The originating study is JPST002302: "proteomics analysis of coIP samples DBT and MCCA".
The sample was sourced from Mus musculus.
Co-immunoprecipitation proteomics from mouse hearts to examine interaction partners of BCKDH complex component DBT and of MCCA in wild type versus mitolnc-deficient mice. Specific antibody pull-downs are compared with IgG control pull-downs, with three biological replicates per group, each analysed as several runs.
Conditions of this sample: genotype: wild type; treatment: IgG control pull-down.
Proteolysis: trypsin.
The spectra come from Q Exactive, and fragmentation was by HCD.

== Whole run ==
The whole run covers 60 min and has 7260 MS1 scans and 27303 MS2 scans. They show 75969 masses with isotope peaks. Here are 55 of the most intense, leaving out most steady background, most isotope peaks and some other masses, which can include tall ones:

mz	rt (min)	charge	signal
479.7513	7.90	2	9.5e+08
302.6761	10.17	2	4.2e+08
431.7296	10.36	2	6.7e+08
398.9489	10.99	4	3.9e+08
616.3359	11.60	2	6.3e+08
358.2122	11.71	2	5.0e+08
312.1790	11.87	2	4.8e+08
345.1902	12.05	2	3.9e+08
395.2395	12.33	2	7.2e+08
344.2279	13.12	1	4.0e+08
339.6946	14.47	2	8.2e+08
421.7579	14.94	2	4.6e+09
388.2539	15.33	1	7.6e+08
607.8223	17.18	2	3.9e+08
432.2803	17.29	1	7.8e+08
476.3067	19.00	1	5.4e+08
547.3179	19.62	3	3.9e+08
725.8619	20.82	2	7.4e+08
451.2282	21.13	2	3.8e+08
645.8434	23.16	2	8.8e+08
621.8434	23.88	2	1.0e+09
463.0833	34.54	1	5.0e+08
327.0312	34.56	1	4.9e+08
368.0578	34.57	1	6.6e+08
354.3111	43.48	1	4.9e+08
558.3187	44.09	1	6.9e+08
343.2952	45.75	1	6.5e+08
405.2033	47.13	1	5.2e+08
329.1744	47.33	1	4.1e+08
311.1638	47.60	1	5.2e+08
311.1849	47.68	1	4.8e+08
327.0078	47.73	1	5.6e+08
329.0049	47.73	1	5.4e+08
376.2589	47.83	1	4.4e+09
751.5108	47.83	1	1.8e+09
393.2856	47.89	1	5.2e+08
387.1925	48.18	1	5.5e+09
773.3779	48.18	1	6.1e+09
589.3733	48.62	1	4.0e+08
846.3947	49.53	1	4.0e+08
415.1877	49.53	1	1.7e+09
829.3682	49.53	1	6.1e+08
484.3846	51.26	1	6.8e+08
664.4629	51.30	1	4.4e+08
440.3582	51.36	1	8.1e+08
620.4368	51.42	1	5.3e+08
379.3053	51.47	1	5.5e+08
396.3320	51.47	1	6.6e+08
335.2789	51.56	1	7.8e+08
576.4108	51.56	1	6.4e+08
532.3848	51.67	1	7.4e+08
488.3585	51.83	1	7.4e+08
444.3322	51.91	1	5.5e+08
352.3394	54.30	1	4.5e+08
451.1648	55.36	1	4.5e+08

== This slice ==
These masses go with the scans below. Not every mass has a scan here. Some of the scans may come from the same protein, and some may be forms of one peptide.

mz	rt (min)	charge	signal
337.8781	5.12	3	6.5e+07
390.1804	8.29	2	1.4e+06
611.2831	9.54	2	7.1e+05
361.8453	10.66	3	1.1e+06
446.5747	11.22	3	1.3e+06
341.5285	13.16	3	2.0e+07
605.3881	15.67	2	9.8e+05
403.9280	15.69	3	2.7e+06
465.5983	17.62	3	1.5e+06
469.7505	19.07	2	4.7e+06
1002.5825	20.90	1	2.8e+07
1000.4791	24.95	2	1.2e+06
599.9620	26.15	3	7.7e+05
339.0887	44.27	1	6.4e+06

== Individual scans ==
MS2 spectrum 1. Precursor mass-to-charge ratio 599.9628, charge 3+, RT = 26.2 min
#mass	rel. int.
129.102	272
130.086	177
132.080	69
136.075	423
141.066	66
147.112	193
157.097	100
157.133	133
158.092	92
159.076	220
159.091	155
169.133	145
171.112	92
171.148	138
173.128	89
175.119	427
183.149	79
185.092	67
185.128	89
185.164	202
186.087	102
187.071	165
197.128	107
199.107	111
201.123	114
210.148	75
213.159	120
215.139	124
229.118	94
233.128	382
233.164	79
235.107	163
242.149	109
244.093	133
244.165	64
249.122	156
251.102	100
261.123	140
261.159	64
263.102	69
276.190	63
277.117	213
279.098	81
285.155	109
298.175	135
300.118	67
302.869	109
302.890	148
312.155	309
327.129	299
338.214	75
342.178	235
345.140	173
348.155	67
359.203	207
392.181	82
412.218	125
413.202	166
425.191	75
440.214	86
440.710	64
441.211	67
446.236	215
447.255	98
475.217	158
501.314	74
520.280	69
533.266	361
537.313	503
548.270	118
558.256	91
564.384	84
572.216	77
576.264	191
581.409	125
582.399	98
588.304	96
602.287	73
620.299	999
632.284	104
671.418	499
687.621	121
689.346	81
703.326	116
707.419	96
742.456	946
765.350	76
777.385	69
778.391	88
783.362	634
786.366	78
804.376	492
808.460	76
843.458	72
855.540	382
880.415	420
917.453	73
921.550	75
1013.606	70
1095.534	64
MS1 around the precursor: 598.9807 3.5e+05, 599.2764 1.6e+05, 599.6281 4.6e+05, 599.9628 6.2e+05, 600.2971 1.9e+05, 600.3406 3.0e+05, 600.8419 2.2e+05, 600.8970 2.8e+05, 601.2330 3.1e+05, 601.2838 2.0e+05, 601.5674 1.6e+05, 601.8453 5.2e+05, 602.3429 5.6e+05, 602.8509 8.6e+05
Candidates:
1) TPVDYIDLPYSSSPSR picked at isotope +1 (prob. 99%)
Fragment ions: 136.075: imm Y | 158.092: y1-17 | 171.112: a2 | 175.119: y1 | 199.107: b2 | 298.175: b3 | 312.155: internal PVD | 342.178: y3-17 | 348.155: internal PYS | 359.203: y3 | 392.181: y7^2 | 413.202: b4 | 440.710: y8^2 | 441.211: y8^2+i | 446.236: y4 | 475.217: internal PVDY | 533.266: y5 | 548.270: a5 | 558.256: b5-18 | 576.264: b5 | 588.304: internal PVDYI | 602.287: y6-18 | 620.299: y6 | 689.346: b6 | 703.326: internal PVDYID | 765.350: y7-18 | 783.362: y7 | 786.366: b7-18 | 804.376: b7 | 880.415: y8 | 917.453: b8

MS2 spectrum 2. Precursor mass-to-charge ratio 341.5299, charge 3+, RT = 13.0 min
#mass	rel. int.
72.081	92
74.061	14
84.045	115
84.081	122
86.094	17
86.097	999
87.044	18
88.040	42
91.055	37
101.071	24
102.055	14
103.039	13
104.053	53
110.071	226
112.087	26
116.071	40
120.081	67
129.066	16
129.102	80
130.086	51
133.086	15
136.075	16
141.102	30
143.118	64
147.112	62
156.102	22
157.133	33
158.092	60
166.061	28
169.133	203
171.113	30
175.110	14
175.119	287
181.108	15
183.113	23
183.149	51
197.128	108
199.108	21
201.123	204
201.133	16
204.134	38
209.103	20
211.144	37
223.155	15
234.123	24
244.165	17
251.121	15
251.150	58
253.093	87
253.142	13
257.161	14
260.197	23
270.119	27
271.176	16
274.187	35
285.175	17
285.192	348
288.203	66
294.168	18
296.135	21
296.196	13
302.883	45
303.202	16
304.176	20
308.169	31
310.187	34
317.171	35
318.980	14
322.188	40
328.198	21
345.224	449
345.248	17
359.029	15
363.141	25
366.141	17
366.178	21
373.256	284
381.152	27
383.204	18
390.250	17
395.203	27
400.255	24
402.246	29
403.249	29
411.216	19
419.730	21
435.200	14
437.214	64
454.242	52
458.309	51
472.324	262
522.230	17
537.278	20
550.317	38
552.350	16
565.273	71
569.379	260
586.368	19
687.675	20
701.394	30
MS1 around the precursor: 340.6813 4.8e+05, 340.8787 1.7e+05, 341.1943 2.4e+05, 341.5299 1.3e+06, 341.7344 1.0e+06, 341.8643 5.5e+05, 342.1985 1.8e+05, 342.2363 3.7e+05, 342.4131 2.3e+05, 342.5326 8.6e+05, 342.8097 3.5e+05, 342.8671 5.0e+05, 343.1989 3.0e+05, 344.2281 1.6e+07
Candidates:
1) ALHDQLGLR (prob. 99%)
Fragment ions: 84.045: imm Q-17 | 86.097: imm L/I | 88.040: imm D | 101.071: imm Q | 110.071: imm H | 112.087: imm R-17 | 157.133: a2 | 158.092: y1-17 | 175.119: y1 | 271.176: y2-17 | 285.175: y5-17^2 | 288.203: y2 | 304.176: b3-18 | 322.188: b3 | 328.198: y3-17 | 345.224: y3 | 366.178: internal LHD | 381.152: internal HDQ | 411.216: y7-17^2 | 419.730: y7^2 | 437.214: b4 | 458.309: y4 | 537.278: a5 | 565.273: b5 | 586.368: y5 | 701.394: y6

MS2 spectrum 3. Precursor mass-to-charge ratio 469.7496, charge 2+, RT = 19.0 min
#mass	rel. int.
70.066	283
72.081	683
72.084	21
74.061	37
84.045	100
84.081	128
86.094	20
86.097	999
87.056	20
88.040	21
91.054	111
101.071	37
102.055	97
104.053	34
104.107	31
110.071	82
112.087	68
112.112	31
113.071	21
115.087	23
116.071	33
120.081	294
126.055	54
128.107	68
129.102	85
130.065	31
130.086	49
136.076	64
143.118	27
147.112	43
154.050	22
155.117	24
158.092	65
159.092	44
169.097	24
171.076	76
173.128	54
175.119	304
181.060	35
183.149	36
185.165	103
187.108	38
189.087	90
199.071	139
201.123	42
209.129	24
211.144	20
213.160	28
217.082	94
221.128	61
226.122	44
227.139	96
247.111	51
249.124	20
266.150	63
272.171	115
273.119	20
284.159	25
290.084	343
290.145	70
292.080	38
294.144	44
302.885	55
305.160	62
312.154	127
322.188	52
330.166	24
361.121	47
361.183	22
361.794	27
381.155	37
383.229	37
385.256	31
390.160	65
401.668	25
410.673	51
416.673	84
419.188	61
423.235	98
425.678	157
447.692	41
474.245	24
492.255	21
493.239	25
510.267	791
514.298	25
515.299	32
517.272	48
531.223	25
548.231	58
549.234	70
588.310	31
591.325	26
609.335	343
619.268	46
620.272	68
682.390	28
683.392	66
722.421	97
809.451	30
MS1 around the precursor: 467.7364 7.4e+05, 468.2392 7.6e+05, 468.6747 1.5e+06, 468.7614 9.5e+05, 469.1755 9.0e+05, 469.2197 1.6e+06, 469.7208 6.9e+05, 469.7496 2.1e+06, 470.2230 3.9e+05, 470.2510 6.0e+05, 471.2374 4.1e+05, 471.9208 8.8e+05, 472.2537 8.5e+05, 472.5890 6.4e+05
Candidates:
1) ESLVSTFR (prob. 99%)
Fragment ions: 72.081: imm V | 74.061: imm T | 84.045: imm E-18 | 86.097: imm L/I | 102.055: a1 | 112.087: imm R-17 | 120.081: imm F | 158.092: y1-17 | 169.097: internal VS-18 | 173.128: internal SL-28 | 175.119: y1 | 185.165: internal LV-28 | 187.108: internal VS | 189.087: a2 | 199.071: b2-18 | 201.123: internal SL | 213.160: internal LV | 217.082: b2 | 221.128: internal TF-28 | 249.124: internal TF | 305.160: y2-17 | 312.154: b3-18 | 322.188: y2 | 330.166: b3 | 423.235: y3 | 492.255: y4-18 | 493.239: y4-17 | 510.267: y4 | 591.325: y5-18 | 609.335: y5 | 722.421: y6 | 809.451: y7

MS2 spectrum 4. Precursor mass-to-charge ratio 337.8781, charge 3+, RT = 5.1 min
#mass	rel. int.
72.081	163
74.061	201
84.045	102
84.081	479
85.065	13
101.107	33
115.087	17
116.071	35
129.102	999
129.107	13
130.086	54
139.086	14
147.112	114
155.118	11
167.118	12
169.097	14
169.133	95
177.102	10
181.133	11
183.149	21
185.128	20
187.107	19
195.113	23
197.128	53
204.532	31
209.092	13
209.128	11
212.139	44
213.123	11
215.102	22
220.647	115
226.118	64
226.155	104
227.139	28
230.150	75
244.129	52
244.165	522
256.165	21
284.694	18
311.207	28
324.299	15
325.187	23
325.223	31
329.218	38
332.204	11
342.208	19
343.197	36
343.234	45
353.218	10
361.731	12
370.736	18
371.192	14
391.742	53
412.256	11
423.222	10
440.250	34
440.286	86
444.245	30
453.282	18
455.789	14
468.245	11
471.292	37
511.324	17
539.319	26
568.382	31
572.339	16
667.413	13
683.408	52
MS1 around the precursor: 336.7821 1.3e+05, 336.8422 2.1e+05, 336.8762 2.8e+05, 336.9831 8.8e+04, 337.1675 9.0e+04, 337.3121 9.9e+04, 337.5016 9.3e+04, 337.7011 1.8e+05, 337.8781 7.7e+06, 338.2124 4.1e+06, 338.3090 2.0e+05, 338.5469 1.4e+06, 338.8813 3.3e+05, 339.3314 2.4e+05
Candidates:
1) IAKLENVPK (prob. 25%)
Fragment ions: 72.081: imm V | 74.061: y1^2 | 84.045: imm E-18 | 84.081: imm K-17 | 101.107: imm K | 129.102: y1-18 | 130.086: y1-17 | 147.112: y1 | 167.118: b2-18 | 185.128: b2 | 226.155: y2-18 | 227.139: y2-17 | 244.165: y2 | 325.223: y3-18 | 332.204: p-17^3 | 343.234: y3 | 440.250: y4-17

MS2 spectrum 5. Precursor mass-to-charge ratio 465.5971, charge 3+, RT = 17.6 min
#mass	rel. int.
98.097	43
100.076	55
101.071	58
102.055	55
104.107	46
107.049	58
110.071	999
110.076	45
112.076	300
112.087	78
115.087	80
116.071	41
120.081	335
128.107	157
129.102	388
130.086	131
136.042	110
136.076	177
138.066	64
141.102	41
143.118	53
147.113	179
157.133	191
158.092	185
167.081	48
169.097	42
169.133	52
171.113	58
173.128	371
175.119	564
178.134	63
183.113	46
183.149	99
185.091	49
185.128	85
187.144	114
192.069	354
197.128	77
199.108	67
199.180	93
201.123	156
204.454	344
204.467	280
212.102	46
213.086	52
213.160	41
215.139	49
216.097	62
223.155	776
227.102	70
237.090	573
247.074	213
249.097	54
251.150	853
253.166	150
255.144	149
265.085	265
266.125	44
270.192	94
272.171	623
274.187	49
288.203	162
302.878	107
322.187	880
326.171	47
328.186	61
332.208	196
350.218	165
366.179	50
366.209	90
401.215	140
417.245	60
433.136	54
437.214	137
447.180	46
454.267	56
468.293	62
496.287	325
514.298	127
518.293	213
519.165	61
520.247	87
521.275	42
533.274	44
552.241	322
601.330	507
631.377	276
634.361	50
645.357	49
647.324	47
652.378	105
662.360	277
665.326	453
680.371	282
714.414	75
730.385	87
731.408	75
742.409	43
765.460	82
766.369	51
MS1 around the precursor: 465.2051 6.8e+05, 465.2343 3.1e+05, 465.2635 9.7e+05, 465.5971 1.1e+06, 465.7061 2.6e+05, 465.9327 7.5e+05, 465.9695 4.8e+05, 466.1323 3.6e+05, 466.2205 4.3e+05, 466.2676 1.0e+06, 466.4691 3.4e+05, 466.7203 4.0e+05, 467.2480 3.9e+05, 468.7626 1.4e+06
Candidates:
1) ALQHNTVLTELR (prob. 99%)
Fragment ions: 101.071: imm Q | 102.055: imm E | 110.071: imm H | 112.087: imm R-17 | 157.133: a2 | 158.092: y1-17 | 175.119: y1 | 185.128: b2 | 270.192: y2-18 | 288.203: y2 | 417.245: y3 | 518.293: y4 | 631.377: y5 | 647.324: b6-18

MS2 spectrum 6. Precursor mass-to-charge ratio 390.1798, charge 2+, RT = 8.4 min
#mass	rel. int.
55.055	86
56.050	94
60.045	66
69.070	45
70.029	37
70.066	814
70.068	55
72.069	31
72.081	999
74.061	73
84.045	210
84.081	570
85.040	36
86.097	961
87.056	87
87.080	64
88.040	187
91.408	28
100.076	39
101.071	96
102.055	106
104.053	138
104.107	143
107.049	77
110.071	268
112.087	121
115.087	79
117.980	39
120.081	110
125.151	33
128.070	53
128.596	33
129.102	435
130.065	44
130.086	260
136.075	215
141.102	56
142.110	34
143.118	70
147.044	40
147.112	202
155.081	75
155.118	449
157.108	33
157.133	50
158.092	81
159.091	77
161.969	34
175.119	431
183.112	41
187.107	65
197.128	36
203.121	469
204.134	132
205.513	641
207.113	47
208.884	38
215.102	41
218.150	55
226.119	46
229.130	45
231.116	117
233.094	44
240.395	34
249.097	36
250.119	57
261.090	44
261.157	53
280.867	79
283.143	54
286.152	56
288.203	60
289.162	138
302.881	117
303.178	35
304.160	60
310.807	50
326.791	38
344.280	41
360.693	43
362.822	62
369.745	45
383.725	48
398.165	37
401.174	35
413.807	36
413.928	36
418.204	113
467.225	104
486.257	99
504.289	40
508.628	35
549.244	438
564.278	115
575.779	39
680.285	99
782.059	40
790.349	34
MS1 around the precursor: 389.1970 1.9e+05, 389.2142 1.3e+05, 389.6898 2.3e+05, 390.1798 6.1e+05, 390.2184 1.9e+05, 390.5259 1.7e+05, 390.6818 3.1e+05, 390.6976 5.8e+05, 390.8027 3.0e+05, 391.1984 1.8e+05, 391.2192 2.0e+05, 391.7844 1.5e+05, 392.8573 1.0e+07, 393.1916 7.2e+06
Candidates:
1) VMMEGGR (prob. 99%)
Fragment ions: 72.081: imm V | 84.045: imm E-18 | 102.055: imm E | 104.053: imm M | 112.087: imm R-17 | 157.108: y1-18 | 158.092: y1-17 | 175.119: y1 | 203.121: a2 | 231.116: b2 | 289.162: y3 | 401.174: y4-17 | 418.204: y4 | 549.244: y5 | 680.285: y6

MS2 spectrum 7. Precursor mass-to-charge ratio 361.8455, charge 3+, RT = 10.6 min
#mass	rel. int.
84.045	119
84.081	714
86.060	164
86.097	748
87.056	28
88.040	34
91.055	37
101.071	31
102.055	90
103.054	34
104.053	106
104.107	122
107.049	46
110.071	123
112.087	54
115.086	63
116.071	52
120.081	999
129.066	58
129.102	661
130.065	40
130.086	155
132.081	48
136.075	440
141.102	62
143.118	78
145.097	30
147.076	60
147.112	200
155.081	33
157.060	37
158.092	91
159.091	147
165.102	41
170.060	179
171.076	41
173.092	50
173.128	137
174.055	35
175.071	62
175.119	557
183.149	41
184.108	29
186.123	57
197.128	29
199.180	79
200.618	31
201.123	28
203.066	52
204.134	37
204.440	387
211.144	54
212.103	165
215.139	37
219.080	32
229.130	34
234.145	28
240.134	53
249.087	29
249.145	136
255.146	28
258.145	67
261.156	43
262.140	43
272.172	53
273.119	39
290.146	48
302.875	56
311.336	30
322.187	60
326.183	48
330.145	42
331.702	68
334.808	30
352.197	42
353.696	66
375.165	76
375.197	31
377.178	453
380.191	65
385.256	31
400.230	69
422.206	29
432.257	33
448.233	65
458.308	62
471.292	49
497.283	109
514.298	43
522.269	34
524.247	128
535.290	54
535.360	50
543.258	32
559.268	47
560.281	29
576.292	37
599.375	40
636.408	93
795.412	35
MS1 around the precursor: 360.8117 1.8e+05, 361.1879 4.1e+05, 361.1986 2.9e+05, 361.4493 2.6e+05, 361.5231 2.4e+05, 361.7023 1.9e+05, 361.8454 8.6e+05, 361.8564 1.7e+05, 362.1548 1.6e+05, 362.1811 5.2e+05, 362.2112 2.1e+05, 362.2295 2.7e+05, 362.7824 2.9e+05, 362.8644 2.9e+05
Candidates:
1) GKPNYFSDR (prob. 95%)
Fragment ions: 84.081: imm K-17 | 87.056: imm N | 88.040: imm D | 112.087: imm R-17 | 120.081: imm F | 136.075: imm Y | 158.092: y1-17 | 175.119: y1 | 186.123: b2 | 273.119: y2-17 | 290.146: y2 | 375.165: internal PNY | 377.178: y3 | 380.191: b4-17 | 524.247: y4 | 543.258: b5-17 | 560.281: b5

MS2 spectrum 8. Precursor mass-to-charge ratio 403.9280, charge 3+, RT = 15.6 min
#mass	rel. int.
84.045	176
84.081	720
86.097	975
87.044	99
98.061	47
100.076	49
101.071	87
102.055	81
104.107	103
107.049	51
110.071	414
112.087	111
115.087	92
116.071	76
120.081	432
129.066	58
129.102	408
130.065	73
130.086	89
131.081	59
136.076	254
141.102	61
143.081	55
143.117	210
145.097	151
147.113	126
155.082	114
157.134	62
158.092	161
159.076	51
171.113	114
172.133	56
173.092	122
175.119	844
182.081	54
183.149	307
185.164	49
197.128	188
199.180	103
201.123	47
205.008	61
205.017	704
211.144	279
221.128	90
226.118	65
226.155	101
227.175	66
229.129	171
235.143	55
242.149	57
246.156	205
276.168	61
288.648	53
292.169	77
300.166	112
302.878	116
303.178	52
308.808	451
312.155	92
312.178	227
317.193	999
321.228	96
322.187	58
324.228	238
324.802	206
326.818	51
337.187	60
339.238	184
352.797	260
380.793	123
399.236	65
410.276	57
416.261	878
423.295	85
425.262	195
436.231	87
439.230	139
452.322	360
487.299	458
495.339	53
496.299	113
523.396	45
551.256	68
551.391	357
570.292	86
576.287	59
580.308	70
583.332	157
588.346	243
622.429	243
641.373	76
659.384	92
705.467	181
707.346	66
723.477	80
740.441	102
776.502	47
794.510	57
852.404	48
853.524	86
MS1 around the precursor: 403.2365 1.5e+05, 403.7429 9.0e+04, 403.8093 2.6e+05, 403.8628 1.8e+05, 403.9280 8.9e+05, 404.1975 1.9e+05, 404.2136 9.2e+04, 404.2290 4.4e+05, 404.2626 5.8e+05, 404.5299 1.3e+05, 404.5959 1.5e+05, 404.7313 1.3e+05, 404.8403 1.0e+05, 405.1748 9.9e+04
Candidates:
1) KPILVATAVAAR (prob. 99%)
Fragment ions: 84.081: imm K-17 | 86.097: imm L/I | 112.087: imm R-17 | 115.087: internal AA-28 | 143.081: internal AA | 143.117: internal VA-28 | 145.097: internal AT-28 | 155.082: internal AT-18 | 158.092: y1-17 | 171.113: internal VA | 173.092: internal AT | 175.119: y1 | 183.149: internal PI-28 | 199.180: internal IL-28 | 211.144: internal PI | 226.155: b2 | 227.175: internal IL | 229.129: y2-17 | 242.149: internal AVA | 246.156: y2 | 300.166: y3-17 | 317.193: y3 | 321.228: b3-18 | 324.228: internal PIL | 339.238: b3 | 399.236: y4-17 | 416.261: y4 | 423.295: internal PILV | 452.322: b4 | 487.299: y5 | 523.396: a5 | 551.391: b5 | 588.346: y6 | 622.429: b6 | 641.373: y7-18 | 659.384: y7 | 705.467: b7-18 | 723.477: b7 | 740.441: y8-18 | 776.502: b8-18 | 794.510: b8 | 853.524: y9-18

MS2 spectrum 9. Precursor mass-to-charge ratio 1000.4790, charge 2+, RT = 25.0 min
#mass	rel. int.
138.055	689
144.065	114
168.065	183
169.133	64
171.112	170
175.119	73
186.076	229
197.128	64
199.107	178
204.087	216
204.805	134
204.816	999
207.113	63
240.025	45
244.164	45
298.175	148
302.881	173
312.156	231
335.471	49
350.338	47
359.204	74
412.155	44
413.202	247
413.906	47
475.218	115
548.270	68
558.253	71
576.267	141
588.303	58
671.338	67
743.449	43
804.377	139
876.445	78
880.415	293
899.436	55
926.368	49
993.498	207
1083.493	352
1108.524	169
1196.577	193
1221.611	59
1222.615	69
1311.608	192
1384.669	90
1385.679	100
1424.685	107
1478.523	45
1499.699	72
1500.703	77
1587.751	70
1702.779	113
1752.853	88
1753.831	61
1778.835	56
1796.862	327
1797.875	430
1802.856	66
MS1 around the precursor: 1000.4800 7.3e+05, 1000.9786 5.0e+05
Candidates:
1) TPVDYIDLPYSSSPSR, carrying O-linked sugar of composition HexNAc1 (+203.079 Da) at an undetermined site (prob. 90%)
Fragment ions: 138.055: ox HexNAc fragment | 144.065: ox HexNAc fragment | 168.065: ox HexNAc-2H2O | 169.133: internal PV-28 | 171.112: a2 | 175.119: y1 | 186.076: ox HexNAc-H2O | 197.128: internal PV | 199.107: b2 | 204.087: ox HexNAc | 298.175: b3 | 312.156: internal PVD | 359.204: y3 | 413.202: b4 | 475.218: internal PVDY | 548.270: a5 | 558.253: b5-18 | 576.267: b5 | 588.303: internal PVDYI | 671.338: b6-18 | 804.377: b7 | 880.415: y8 | 993.498: y9 | 1108.524: y10 | 1221.611: y11 | 1222.615: y11+i | 1384.669: y12 | 1385.679: y12+i | 1499.699: y13 | 1500.703: y13+i | 1796.862: Y0 | 1797.875: Y0+i

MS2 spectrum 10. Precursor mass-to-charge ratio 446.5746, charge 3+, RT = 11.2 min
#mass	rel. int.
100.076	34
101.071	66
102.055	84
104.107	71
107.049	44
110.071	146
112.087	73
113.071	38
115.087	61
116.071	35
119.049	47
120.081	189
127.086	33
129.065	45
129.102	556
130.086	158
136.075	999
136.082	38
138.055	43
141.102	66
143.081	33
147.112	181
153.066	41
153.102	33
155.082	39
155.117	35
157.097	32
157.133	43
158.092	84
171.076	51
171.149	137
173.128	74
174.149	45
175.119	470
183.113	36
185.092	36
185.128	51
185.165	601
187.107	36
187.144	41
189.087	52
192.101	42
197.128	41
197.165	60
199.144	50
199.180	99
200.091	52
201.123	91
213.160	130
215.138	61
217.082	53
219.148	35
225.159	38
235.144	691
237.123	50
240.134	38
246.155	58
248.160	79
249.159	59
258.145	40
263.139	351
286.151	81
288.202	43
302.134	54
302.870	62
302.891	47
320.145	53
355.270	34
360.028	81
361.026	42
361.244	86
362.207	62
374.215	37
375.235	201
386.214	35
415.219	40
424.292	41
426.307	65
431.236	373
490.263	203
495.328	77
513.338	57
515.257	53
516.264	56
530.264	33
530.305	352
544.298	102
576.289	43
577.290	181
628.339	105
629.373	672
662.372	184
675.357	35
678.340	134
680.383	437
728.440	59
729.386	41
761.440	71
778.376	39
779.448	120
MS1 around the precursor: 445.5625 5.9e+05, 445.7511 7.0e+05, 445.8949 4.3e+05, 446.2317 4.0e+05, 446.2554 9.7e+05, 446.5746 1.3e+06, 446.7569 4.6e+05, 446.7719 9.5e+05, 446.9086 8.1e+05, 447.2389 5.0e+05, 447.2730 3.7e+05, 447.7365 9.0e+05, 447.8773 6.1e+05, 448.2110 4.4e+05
Candidates:
1) KLIASM[Oxidation]TSDSLR (prob. 90%)
Fragment ions: 112.087: imm R-17 | 158.092: y1-17 | 175.119: y1 | 225.159: b2-17 | 237.123: y4-17^2 | 288.202: y2 | 355.270: b3 | 375.235: y3 | 426.307: b4 | 490.263: y4 | 495.328: b5-18 | 513.338: b5 | 577.290: y5 | 678.340: y6

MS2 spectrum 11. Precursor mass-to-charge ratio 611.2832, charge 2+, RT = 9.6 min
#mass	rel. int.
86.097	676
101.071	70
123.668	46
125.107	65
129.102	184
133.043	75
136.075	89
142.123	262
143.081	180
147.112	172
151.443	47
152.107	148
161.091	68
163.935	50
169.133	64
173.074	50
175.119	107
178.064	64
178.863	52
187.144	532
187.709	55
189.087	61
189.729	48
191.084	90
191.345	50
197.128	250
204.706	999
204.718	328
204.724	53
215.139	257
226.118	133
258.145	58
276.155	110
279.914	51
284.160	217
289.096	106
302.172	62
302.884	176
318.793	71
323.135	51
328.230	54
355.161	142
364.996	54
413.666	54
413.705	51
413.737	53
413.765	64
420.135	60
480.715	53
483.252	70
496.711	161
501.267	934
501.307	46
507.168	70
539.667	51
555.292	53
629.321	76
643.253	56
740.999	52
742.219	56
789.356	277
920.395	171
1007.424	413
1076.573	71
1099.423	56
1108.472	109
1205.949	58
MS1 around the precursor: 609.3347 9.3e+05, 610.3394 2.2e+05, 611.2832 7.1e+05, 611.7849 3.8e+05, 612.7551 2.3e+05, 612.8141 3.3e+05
Candidates:
1) LTSMC[Carbamidomethyl]QPQEK (prob. 99%)
Fragment ions: 86.097: imm L/I | 101.071: imm Q | 129.102: y1-18 | 133.043: imm C(cam) | 147.112: y1 | 161.091: internal TS-28 | 187.144: a2 | 189.087: internal TS | 197.128: b2-18 | 215.139: b2 | 226.118: internal QP | 258.145: y2-18 | 276.155: y2 | 284.160: b3-18 | 289.096: internal C[Carbamidomethyl]Q | 302.172: b3 | 355.161: internal PQE | 420.135: internal MC[Carbamidomethyl]Q | 483.252: y4-18 | 501.267: y4 | 507.168: internal SMC[Carbamidomethyl]Q | 629.321: y5 | 789.356: y6 | 920.395: y7 | 1007.424: y8 | 1108.472: y9

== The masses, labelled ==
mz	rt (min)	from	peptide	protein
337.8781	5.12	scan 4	IAKLENVPK (only a guess)	-
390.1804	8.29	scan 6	VMMEGGR	Pabpc1
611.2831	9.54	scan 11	LTSMC[Carbamidomethyl]QPQEK	Fbxo40
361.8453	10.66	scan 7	GKPNYFSDR	Ddx3y
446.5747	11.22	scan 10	KLIASM[Oxidation]TSDSLR	F13a1
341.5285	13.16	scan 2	ALHDQLGLR	Slc27a2
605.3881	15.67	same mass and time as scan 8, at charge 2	KPILVATAVAAR	Ddx3y
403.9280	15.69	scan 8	KPILVATAVAAR	Ddx3y
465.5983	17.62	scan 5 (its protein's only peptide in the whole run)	ALQHNTVLTELR	Lmod2 (rests on one peptide)
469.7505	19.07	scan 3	ESLVSTFR	Fbxo40
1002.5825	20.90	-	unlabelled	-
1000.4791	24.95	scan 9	TPVDYIDLPYSSSPSR with O-linked sugar of composition HexNAc1 (+203.079 Da) (unlocalised)	Sorbs1
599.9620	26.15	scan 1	TPVDYIDLPYSSSPSR picked at isotope +1	Sorbs1
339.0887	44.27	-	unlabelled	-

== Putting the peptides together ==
- Scans 3 and 11: 2 peptides of F-box only protein 40 (Fbxo40, P62932). These scans cover residues 683-692 and 695-702 of its 710 residues.
- Scans 7 and 8: 2 peptides of ATP-dependent RNA helicase DDX3Y (Ddx3y, Q62095). These scans cover residues 80-88 and 491-502 of its 658 residues.